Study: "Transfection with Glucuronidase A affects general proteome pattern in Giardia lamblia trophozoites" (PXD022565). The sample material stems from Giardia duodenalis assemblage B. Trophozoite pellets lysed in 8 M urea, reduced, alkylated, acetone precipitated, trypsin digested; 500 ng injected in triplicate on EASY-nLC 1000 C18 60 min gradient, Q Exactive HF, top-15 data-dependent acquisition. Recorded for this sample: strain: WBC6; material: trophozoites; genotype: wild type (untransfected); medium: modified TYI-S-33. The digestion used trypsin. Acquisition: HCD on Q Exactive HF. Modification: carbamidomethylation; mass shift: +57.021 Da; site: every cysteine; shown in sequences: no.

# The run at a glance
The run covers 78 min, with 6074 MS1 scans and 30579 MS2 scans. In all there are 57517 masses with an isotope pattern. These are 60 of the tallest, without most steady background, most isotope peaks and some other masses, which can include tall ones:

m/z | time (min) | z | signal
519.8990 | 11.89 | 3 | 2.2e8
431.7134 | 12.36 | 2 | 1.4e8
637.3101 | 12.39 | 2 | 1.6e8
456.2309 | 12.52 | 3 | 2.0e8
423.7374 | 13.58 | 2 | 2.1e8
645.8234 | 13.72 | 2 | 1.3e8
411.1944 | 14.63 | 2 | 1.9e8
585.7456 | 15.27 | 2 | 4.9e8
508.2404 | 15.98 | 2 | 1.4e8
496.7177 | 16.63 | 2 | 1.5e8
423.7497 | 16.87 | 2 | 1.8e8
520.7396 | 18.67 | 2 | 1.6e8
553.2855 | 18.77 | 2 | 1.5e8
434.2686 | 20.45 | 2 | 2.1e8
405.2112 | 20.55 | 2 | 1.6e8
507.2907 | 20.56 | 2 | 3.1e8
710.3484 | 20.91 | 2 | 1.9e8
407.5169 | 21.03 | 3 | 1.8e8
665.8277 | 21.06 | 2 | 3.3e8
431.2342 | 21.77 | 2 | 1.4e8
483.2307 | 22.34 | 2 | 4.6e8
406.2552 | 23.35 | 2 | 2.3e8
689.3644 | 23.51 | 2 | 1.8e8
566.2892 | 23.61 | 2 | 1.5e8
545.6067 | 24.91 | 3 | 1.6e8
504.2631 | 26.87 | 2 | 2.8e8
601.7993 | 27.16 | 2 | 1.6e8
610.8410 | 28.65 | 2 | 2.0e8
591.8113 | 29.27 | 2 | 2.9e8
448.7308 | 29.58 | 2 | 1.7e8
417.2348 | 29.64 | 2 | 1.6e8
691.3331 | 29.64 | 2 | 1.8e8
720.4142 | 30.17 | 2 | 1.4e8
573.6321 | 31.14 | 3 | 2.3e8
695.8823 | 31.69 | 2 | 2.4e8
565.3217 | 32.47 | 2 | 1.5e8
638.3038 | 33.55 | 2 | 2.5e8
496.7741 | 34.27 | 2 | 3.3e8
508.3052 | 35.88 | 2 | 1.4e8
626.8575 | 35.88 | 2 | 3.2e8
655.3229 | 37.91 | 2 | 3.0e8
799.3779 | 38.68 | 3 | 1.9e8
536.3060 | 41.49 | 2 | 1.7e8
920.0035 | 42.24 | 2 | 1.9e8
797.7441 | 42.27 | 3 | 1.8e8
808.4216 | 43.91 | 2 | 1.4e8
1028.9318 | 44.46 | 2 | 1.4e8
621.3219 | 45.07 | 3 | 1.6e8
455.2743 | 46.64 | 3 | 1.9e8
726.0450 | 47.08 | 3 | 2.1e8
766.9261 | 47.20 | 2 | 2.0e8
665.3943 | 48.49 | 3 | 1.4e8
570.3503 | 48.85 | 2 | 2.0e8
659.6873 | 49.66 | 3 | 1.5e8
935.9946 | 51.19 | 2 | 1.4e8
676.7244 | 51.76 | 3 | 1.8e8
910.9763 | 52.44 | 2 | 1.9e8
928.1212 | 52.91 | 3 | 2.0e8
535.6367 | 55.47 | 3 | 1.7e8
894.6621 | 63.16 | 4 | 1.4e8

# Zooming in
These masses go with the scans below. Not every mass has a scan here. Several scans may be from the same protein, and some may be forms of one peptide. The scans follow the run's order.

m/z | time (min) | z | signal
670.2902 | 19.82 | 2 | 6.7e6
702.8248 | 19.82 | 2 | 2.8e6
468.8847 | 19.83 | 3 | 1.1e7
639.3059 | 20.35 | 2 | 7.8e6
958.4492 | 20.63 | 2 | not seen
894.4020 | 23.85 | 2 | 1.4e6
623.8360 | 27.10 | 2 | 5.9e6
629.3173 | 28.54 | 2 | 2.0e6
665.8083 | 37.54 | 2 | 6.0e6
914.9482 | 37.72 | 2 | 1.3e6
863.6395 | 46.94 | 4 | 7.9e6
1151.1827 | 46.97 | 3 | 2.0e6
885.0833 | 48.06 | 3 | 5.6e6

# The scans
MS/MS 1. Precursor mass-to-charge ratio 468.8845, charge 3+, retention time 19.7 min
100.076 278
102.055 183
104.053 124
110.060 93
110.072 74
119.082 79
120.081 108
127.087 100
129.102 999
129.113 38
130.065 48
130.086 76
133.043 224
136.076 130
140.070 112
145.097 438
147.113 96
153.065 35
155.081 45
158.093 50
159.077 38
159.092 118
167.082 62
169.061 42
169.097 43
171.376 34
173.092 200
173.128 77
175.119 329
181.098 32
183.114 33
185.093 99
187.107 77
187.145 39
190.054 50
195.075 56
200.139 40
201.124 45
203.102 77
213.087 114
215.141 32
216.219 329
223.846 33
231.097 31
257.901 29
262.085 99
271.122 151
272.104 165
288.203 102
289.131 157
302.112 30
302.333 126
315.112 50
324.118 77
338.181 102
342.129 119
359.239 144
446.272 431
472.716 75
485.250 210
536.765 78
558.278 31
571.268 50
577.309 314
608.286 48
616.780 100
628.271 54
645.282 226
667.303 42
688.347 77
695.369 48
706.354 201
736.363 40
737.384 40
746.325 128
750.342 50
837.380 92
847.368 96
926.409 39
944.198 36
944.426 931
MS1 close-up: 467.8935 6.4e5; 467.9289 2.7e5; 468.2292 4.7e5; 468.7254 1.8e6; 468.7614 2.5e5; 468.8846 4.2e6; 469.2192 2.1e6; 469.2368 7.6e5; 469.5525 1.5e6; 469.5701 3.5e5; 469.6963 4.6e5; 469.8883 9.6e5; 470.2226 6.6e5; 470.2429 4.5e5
Peak assignments:
175.12: y1 +R
338.18: y2 +Y
485.25: y3 +F
645.28: y4 +C
746.33: y5 +T
847.37: y6 +T
944.43: y7 +P
472.72: y7(2+)
536.77: y8(2+) +K
616.78: y9(2+) +C
667.30: y10(2+) +T
173.09: b2 +AT
158.09: y1-NH3
926.41: y7-H2O
155.08: b2-H2O
315.11: b3-H2O
271.12: b5-NH3(2+)
145.10: a2
120.08: imm(F)
129.11: imm(R)
133.04: imm(C(cam))
136.08: imm(Y)
Peptide call: ATCKPTTCFYR - very high
Another precursor seems to contribute: ETEMSALR (2+, m/z 468.72): b2 231.10, y2 288.20, y3 359.24, y4 446.27, y5 577.31, y6 706.35

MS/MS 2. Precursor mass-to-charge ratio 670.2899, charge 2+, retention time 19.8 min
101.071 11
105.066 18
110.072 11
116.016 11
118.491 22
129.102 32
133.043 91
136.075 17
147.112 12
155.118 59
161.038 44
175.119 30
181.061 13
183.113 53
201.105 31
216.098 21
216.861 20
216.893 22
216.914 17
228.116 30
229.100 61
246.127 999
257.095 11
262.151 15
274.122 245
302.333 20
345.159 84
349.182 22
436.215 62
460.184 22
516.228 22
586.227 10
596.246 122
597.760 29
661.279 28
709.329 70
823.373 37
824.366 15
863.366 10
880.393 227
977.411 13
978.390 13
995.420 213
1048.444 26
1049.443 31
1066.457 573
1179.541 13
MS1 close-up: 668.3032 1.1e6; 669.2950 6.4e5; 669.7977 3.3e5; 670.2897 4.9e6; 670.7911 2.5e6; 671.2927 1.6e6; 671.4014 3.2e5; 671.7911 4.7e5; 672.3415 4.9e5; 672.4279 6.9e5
Peak assignments:
175.12: y1 +R
262.15: y2 +S
349.18: y3 +S
436.22: y4 +S
596.25: y5 +C
709.33: y6 +L
823.37: y7 +N
880.39: y8 +G
995.42: y9 +D
1066.46: y10 +A
1179.54: y11 +I
274.12: b2 +CI
345.16: b3 +A
460.18: b4 +D
863.37: y8-NH3
977.41: y9-H2O
978.39: y9-NH3
1048.44: y10-H2O
133.04: a1
246.13: a2
661.28: precursor-H2O(2+)
1049.44: y10-H2O iso1
Peptide call: CIADGNLCSSSR - very high

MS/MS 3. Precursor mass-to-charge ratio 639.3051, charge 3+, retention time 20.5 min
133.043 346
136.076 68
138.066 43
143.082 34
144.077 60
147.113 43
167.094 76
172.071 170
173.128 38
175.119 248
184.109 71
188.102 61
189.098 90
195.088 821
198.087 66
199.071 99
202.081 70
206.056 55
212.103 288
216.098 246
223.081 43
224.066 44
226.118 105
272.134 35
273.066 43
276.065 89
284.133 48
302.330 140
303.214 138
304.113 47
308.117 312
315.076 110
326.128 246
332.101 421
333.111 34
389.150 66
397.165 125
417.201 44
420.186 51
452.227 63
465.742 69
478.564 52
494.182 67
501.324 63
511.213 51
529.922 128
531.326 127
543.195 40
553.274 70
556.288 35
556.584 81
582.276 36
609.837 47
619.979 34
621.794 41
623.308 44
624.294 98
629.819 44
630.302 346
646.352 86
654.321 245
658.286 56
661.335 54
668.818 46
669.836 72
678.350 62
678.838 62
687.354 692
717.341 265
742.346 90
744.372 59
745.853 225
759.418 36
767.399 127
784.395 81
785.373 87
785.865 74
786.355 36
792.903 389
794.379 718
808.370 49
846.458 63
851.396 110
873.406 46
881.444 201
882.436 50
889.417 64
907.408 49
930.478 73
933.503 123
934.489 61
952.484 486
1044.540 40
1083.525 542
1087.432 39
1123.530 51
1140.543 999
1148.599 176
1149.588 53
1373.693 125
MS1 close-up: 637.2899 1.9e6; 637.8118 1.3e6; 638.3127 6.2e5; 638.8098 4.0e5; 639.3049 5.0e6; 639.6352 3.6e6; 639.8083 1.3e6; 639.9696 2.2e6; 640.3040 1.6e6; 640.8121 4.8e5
Peak assignments:
147.11: y1 +K
303.21: y2 +R
531.33: y4 +LD
646.35: y5 +D
846.46: y7 +SI
933.50: y8 +S
1148.60: y10 +SQ
1373.69: y12 +PQ
687.35: y12(2+)
744.37: y13(2+) +N
792.90: y14(2+) +P
582.28: y15(3+) +C
172.07: b2 +NG
332.10: b3 +C
543.20: b5 +PN
1044.54: y9-NH3
629.82: y11-H2O(2+)
678.35: y12-H2O(2+)
678.84: y12-NH3(2+)
784.40: y14-NH3(2+)
315.08: b3-NH3
144.08: a2
304.11: a3
133.04: imm(C(cam))
Peptide call: NGCPNPQSQSSIDLDRK - very high
Another precursor seems to contribute: HGMANLTTYNR (2+, m/z 639.31): y1 175.12, b2 195.09, b3 326.13, b4 397.17, y3 452.23, y4 553.27, b6 624.29, y5 654.32, y6 767.40, y7 881.44, y8 952.48, y9 1083.53, y10 1140.54

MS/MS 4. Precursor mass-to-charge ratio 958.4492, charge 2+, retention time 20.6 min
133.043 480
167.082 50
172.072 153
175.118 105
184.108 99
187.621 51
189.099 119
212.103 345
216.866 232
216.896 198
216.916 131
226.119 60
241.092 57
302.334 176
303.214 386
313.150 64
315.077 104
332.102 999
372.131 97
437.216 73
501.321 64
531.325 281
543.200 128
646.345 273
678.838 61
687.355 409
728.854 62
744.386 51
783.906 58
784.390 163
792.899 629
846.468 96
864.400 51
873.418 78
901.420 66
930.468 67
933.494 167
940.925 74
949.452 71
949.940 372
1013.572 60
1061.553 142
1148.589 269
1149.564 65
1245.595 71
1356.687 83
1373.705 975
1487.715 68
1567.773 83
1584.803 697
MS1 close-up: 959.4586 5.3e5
Same neutral mass as scan 3, in a different charge state and at about the same time. The peaks in common include that scan's y5, y7, y8, y10, y12, y12(2+), y13(2+) and y14(2+).
Peak assignments:
303.21: y2 +RK
531.33: y4 +LD
646.35: y5 +D
846.47: y7 +SI
933.49: y8 +S
1061.55: y9 +Q
1148.59: y10 +S
1373.71: y12 +PQ
687.36: y12(2+)
744.39: y13(2+) +N
1584.80: y14 +P
792.90: y14(2+)
901.42: y16(2+) +GC
172.07: b2 +NG
332.10: b3 +C
543.20: b5 +PN
1356.69: y12-NH3
678.84: y12-NH3(2+)
1567.77: y14-NH3
783.91: y14-H2O(2+)
784.39: y14-NH3(2+)
864.40: y15-NH3(2+)
315.08: b3-NH3
949.45: precursor-H2O(2+)
949.94: precursor-NH3(2+)
184.11: int. PN-CO
212.10: int. PN
226.12: int. PQ
313.15: int. PQS
372.13: int. CPN
437.22: int. PNPQ
133.04: imm(C(cam))
Peptide call: NGCPNPQSQSSIDLDRK - very high

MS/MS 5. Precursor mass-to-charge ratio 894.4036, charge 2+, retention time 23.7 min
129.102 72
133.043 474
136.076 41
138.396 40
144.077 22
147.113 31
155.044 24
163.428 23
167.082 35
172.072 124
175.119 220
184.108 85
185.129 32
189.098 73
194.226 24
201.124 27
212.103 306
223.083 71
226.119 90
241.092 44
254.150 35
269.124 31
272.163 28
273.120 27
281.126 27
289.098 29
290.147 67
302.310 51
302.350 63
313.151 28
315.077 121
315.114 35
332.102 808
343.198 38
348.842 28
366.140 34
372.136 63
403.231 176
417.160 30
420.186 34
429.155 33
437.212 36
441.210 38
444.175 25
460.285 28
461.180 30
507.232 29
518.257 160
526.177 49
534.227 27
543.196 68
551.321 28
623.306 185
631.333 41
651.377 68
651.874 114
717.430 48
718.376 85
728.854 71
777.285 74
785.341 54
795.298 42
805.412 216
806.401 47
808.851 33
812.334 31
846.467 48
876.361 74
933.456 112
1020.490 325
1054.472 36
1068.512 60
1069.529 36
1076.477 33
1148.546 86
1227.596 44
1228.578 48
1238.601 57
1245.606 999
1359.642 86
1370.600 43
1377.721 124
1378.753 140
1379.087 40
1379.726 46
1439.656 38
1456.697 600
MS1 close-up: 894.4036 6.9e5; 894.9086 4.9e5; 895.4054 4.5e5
Against scan 4, the neutral mass is about 128.09 Da lighter. Shared peaks include that scan's b2, b3 and b5. Moved by the same mass: scan 4's y2 to 175.12 (y1 here), y4 to 403.23 (y3 here), y5 to 518.26 (y4 here), y7 to 718.38 (y6 here), y8 to 805.41 (y7 here).
Peak assignments:
175.12: y1 +R
290.15: y2 +D
403.23: y3 +L
518.26: y4 +D
631.33: y5 +I
718.38: y6 +S
805.41: y7 +S
933.46: y8 +Q
1020.49: y9 +S
1148.55: y10 +Q
1245.61: y11 +P
623.31: y11(2+)
1359.64: y12 +N
1456.70: y13 +P
728.85: y13(2+)
172.07: b2 +NG
332.10: b3 +C
429.16: b4 +P
543.20: b5 +N
273.12: y2-NH3
1227.60: y11-H2O
1228.58: y11-NH3
1439.66: y13-NH3
155.04: b2-NH3
315.08: b3-NH3
526.18: b5-NH3
144.08: a2
184.11: int. PN-CO
201.12: int. SI
212.10: int. PN
226.12: int. PQ
313.15: int. PQS
315.11: int. GCP
372.14: int. CPN
437.21: int. PNPQ
441.21: int. PQSQ
133.04: imm(C(cam))
Peptide call: NGCPNPQSQSSIDLDR - very high

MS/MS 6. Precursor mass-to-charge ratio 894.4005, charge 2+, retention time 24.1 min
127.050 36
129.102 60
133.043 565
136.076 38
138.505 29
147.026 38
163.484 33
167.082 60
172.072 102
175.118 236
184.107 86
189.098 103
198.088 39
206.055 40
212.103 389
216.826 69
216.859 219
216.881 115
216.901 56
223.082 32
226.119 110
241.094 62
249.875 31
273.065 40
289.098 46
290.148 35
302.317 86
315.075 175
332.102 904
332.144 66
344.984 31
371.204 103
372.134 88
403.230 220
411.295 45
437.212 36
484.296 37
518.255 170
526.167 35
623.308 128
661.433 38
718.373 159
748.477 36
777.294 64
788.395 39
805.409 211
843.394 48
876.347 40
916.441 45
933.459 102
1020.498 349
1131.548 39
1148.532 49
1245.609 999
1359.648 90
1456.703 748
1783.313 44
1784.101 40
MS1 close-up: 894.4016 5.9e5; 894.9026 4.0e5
The same precursor as scan 5 and at about the same time. Shared peaks include that scan's y6, y7, y8, y9, y11, y11(2+), y12 and y13.
Peak assignments:
175.12: y1 +R
290.15: y2 +D
403.23: y3 +L
518.26: y4 +D
718.37: y6 +SI
805.41: y7 +S
933.46: y8 +Q
1020.50: y9 +S
1245.61: y11 +PQ
623.31: y11(2+)
1359.65: y12 +N
1456.70: y13 +P
172.07: b2 +NG
332.10: b3 +C
916.44: y8-NH3
315.08: b3-NH3
526.17: b5-NH3
184.11: int. PN-CO
212.10: int. PN
226.12: int. PQ
372.13: int. CPN
437.21: int. PNPQ
133.04: imm(C(cam))
Peptide call: NGCPNPQSQSSIDLDR - very high

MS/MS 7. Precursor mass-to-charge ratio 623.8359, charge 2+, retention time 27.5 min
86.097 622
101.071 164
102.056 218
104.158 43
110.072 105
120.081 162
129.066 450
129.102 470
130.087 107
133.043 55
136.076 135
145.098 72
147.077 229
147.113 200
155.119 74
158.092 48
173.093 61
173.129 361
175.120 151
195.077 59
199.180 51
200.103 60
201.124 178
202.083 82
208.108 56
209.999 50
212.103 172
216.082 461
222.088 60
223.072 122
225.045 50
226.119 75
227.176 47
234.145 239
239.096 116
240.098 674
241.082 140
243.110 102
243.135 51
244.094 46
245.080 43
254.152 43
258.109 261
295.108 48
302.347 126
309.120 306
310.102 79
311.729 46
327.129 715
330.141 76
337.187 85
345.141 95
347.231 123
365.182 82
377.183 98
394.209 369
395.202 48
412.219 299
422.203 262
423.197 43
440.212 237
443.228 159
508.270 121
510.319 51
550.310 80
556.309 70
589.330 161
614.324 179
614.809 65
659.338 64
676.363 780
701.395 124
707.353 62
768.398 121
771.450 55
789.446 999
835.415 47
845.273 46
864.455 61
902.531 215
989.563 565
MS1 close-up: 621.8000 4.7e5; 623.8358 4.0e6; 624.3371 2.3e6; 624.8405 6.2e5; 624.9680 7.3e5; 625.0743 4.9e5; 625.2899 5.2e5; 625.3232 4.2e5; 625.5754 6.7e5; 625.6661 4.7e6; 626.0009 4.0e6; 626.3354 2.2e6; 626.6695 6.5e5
Peak assignments:
147.11: y1 +K
234.15: y2 +S
347.23: y3 +L
589.33: y5 +NQ
676.36: y6 +S
789.45: y7 +L
902.53: y8 +I
989.56: y9 +S
258.11: b2 +EQ
345.14: b3 +S
129.10: y1-H2O
130.09: y1-NH3
659.34: y6-NH3
550.31: y10-H2O(2+)
240.10: b2-H2O
241.08: b2-NH3
327.13: b3-H2O
440.21: b4-H2O
102.06: a1
173.13: int. SI-CO
199.18: int. IL-CO
201.12: int. SI
202.08: int. SN
227.18: int. IL
243.11: int. NQ
330.14: int. SNQ
443.23: int. LSNQ
86.10: imm(L/I)
101.07: imm(Q)
Peptide call: EQSILSNQLSK - very high

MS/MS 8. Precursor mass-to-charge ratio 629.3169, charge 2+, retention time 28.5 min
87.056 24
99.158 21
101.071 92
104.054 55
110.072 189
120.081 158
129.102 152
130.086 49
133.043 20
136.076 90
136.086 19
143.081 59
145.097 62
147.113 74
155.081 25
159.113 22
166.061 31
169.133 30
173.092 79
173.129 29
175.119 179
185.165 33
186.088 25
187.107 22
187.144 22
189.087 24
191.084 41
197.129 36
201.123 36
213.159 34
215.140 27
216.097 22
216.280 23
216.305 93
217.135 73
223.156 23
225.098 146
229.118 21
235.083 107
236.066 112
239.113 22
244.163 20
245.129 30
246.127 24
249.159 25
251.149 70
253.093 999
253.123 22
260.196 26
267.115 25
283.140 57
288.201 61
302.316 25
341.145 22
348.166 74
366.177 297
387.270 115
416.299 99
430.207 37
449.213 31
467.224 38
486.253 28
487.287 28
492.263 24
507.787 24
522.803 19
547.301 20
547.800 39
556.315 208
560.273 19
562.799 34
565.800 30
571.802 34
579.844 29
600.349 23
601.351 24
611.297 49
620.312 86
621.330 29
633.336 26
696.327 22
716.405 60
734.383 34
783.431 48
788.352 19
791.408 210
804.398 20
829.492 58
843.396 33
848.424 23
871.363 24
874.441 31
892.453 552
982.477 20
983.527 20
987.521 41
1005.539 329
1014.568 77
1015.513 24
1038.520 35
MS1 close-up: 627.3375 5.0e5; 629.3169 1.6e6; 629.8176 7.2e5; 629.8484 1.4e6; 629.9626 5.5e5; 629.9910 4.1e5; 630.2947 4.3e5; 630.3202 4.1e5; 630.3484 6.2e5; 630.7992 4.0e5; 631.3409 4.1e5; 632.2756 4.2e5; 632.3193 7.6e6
Peak assignments:
175.12: y1 +R
288.20: y2 +I
387.27: y3 +V
633.34: y5 +MD
734.38: y6 +T
791.41: y7 +G
892.45: y8 +T
1005.54: y9 +L
571.80: y10(2+) +H
253.09: b2 +DH
366.18: b3 +L
467.22: b4 +T
871.36: b8
874.44: y8-H2O
987.52: y9-H2O
562.80: y10-H2O(2+)
235.08: b2-H2O
348.17: b3-H2O
449.21: b4-H2O
225.10: a2
620.31: precursor-H2O(2+)
185.17: int. VI-CO
187.14: int. LT-CO
197.13: int. LT-H2O
213.16: int. VI
215.14: int. LT
223.16: int. HL-CO
251.15: int. HL
104.05: imm(M)
110.07: imm(H)
Peptide call: DHLTGTMDVIR - very high
Another precursor seems to contribute: FPGQLNADLRK (2+, m/z 629.85): y1 147.11, b2 245.13, y3 416.30, b4 430.21, y6 716.41, y7 829.49, b8 843.40, y9 1014.57

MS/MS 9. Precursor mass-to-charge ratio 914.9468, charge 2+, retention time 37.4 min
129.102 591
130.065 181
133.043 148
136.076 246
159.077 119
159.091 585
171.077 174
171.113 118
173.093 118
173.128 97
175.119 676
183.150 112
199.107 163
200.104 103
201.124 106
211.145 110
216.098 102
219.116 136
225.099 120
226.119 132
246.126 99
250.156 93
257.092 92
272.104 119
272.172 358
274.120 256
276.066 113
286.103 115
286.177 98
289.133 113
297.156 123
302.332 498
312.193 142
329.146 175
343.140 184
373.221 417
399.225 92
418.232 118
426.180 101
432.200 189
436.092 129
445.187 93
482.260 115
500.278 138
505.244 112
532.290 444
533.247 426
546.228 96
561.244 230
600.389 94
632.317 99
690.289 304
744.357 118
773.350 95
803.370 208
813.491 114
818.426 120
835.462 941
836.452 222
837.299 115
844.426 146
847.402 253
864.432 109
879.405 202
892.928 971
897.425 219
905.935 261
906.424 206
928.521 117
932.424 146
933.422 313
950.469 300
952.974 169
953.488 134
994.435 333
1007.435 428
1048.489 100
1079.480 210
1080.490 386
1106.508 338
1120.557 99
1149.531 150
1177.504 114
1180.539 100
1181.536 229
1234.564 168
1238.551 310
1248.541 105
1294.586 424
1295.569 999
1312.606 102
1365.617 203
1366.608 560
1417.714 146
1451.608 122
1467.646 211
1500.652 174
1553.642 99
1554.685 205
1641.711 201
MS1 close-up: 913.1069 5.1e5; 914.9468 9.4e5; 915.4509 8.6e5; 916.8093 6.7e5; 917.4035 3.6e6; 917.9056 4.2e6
Peak assignments:
175.12: y1 +R
272.17: y2 +P
532.29: y4 +PY
835.46: y6 +FR
950.47: y7 +D
864.43: y14(2+)
199.11: b2 +TP
312.19: b3 +L
399.23: b4 +S
500.28: b5 +T
879.41: b8 +YTD
994.44: b9 +D
818.43: y6-NH3
1048.49: y8-NH3
1149.53: y9-NH3
1312.61: y10-NH3
1500.65: y12-NH3
482.26: b5-H2O
171.11: a2
905.94: precursor-H2O(2+)
906.42: precursor-NH3(2+)
136.08: imm(Y)
Peptide call: TPLSTYTDDFRPYPR - very high
Another precursor seems to contribute: WSSTAGGTFEIEECPR (2+, m/z 913.90): b2 274.12, y3 432.20, y4 561.24, y5 690.29, y6 803.37, y8 1079.48, y9 1180.54, y12 1365.62

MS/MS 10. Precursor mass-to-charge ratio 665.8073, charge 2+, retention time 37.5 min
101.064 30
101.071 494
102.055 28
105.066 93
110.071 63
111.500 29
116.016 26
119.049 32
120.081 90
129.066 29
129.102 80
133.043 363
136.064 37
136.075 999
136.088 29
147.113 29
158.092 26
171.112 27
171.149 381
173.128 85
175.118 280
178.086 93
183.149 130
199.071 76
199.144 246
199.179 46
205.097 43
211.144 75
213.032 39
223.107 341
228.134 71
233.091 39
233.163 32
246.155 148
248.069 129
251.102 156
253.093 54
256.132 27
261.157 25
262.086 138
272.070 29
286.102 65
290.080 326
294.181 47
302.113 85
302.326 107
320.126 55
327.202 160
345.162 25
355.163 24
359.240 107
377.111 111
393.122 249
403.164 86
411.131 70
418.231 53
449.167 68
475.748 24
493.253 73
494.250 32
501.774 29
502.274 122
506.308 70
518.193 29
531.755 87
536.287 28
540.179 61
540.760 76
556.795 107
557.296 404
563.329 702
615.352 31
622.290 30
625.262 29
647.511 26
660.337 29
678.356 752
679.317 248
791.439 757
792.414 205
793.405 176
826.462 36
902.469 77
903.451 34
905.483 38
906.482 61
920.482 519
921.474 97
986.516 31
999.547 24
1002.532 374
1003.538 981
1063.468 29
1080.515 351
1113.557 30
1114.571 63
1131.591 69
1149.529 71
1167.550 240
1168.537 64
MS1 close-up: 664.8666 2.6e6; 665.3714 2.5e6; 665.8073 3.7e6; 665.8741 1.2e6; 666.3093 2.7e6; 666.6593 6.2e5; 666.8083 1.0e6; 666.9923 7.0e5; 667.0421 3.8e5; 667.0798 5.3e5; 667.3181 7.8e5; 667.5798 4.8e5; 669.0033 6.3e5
Peak assignments:
175.12: y1 +R
246.16: y2 +A
359.24: y3 +I
506.31: y4 +F
563.33: y5 +G
678.36: y6 +D
791.44: y7 +L
920.48: y8 +E
1080.52: y9 +C
540.76: y9(2+)
1167.55: y10 +S
251.10: b2 +YS
411.13: b3 +C
540.18: b4 +E
158.09: y1-NH3
902.47: y8-H2O
903.45: y8-NH3
531.76: y9-H2O(2+)
1149.53: y10-H2O
233.09: b2-H2O
393.12: b3-H2O
223.11: a2
205.10: int. GF
233.16: int. FI-CO
248.07: int. SC
261.16: int. FI
262.09: int. CE-CO
272.07: int. CE-H2O
290.08: int. CE
320.13: int. DGF
377.11: int. SCE
403.16: int. CEL
518.19: int. CELD
102.06: imm(E)
120.08: imm(F)
133.04: imm(C(cam))
136.08: imm(Y)
Peptide call: YSCELDGFIAR - very high
Another precursor seems to contribute: VVQPILGENFGR (2+, m/z 664.87): b2 199.14, b3 327.20, y4 493.25, y5 622.29, y6 679.32, y8 905.48, y9 1002.53

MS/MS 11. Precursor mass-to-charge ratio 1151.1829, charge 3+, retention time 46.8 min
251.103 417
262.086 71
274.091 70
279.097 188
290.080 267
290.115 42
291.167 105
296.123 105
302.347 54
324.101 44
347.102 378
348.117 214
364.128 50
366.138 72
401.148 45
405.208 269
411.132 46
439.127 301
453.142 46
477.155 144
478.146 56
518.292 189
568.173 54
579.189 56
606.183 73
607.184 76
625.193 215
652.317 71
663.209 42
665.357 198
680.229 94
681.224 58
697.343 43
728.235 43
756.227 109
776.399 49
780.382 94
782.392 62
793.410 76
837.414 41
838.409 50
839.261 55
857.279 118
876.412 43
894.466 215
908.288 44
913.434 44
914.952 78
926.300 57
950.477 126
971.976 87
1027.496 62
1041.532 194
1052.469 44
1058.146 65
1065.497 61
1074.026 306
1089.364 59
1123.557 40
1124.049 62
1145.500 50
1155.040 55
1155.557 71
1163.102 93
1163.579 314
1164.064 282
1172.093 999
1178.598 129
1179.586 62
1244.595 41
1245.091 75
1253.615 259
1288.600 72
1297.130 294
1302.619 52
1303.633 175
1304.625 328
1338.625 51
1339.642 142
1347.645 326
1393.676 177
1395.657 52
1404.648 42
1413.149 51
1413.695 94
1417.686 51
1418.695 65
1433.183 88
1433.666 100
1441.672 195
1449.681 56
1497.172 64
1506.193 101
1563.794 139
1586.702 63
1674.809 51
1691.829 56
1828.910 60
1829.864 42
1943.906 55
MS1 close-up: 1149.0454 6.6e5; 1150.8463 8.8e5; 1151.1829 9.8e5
Peak assignments:
291.17: y3 +SGK
405.21: y4 +N
518.29: y5 +L
665.36: y6 +F
793.41: y7 +Q
894.47: y8 +T
1041.53: y9 +F
1178.60: y10 +H
1393.68: y12 +SQ
697.34: y12(2+)
1563.79: y14 +GI
782.39: y14(2+)
1691.83: y15 +Q
1828.91: y16 +H
914.95: y16(2+)
971.98: y17(2+) +N
1074.03: y19(2+) +GF
1123.56: y20(2+) +V
1172.09: y21(2+) +P
1253.62: y22(2+) +Y
1297.13: y23(2+) +S
1347.65: y24(2+) +T
1413.15: y25(2+) +M
1441.67: y26(2+) +G
1506.19: y27(2+) +E
279.10: b2 +DY
439.13: b3 +C
568.17: b4 +E
625.19: b5 +G
756.23: b6 +M
857.28: b7 +T
776.40: y7-NH3
1674.81: y15-NH3
837.41: y15-H2O(2+)
1065.50: y19-NH3(2+)
1163.10: y21-H2O(2+)
1163.58: y21-NH3(2+)
1244.60: y22-H2O(2+)
1245.09: y22-NH3(2+)
1288.60: y23-NH3(2+)
1404.65: y25-NH3(2+)
1433.18: y26-NH3(2+)
607.18: b5-H2O
839.26: b7-H2O
926.30: b8-H2O
1089.36: b9-H2O
251.10: a2
411.13: a3
728.24: a6
262.09: int. CE-CO
290.08: int. CE
290.12: int. GMT
324.10: int. YC
347.10: int. CEG
453.14: int. YCE
652.32: int. PVGFNH
1124.05: y20(2+) iso1
Peptide call: DYCEGMTSYPVGFNHQGISQHFTQFLNSGK isolated at M+2 - very high

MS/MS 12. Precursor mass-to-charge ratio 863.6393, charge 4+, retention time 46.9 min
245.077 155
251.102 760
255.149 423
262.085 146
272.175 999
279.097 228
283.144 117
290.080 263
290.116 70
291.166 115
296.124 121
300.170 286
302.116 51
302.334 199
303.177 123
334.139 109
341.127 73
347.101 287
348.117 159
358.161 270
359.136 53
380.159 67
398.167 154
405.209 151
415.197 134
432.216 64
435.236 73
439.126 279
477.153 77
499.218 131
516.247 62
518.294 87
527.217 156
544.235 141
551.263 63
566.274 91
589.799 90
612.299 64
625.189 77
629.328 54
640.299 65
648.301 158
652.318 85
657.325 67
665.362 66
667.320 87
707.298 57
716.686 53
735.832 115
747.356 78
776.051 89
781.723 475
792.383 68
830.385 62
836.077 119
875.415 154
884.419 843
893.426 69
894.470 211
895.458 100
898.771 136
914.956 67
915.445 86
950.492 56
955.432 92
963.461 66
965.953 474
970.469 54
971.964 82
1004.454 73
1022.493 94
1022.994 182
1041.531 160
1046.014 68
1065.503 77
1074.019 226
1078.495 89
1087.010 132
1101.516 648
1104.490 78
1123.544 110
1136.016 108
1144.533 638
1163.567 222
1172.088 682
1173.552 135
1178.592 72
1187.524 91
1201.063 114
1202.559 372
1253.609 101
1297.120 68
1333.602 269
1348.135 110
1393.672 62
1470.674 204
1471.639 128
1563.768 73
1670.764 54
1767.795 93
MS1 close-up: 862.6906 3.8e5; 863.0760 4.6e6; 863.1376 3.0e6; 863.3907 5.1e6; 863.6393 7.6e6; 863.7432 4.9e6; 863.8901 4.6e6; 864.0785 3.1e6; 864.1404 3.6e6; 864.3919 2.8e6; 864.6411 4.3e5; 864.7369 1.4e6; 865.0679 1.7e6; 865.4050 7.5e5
Peak assignments:
291.17: y3 +SGK
405.21: y4 +N
518.29: y5 +L
665.36: y6 +F
894.47: y8 +TQ
1041.53: y9 +F
1178.59: y10 +H
589.80: y10(2+)
1393.67: y12 +SQ
1563.77: y14 +GI
914.96: y16(2+) +HQ
971.96: y17(2+) +N
1074.02: y19(2+) +GF
1123.54: y20(2+) +V
1172.09: y21(2+) +P
781.72: y21(3+)
1253.61: y22(2+) +Y
836.08: y22(3+)
1297.12: y23(2+) +S
898.77: y24(3+) +T
279.10: b2 +DY
439.13: b3 +C
625.19: b5 +EG
963.46: y17-NH3(2+)
1065.50: y19-NH3(2+)
1163.57: y21-NH3(2+)
251.10: a2
290.12: int. GMT
347.10: int. CEG
652.32: int. PVGFNH
Peptide call: DYCEGMTSYPVGFNHQGISQHFTQFLNSGK isolated at M+2 - very high

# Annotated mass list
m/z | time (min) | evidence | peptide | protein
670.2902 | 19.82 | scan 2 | CIADGNLCSSSR | Uncharacterized protein (A0A132NPW8)
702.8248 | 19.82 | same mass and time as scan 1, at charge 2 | ATCKPTTCFYR | Uncharacterized protein (A0A132NPW8)
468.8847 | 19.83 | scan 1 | ATCKPTTCFYR | Uncharacterized protein (A0A132NPW8)
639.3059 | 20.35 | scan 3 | NGCPNPQSQSSIDLDRK | Uncharacterized protein (A0A132NPW8)
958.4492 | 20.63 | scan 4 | NGCPNPQSQSSIDLDRK | Uncharacterized protein (A0A132NPW8)
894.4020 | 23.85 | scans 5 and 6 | NGCPNPQSQSSIDLDR | Uncharacterized protein (A0A132NPW8)
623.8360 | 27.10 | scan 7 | EQSILSNQLSK | -
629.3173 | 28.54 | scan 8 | DHLTGTMDVIR | Uncharacterized protein (A0A132NPW8)
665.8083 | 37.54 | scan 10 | YSCELDGFIAR | -
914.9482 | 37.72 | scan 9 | TPLSTYTDDFRPYPR | Uncharacterized protein (A0A132NPW8)
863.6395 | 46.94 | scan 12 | DYCEGMTSYPVGFNHQGISQHFTQFLNSGK isolated at M+2 | Uncharacterized protein (A0A132NPW8)
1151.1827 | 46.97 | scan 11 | DYCEGMTSYPVGFNHQGISQHFTQFLNSGK isolated at M+2 | Uncharacterized protein (A0A132NPW8)
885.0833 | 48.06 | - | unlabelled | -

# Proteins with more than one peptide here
- Scans 1, 2, 3, 4, 5, 6, 8, 9, 11 and 12: 7 peptides of Uncharacterized protein (QR46_3955, A0A132NPW8). These scans cover residues 12-22, 49-74, 149-177 and 185-214 of its 228 residues.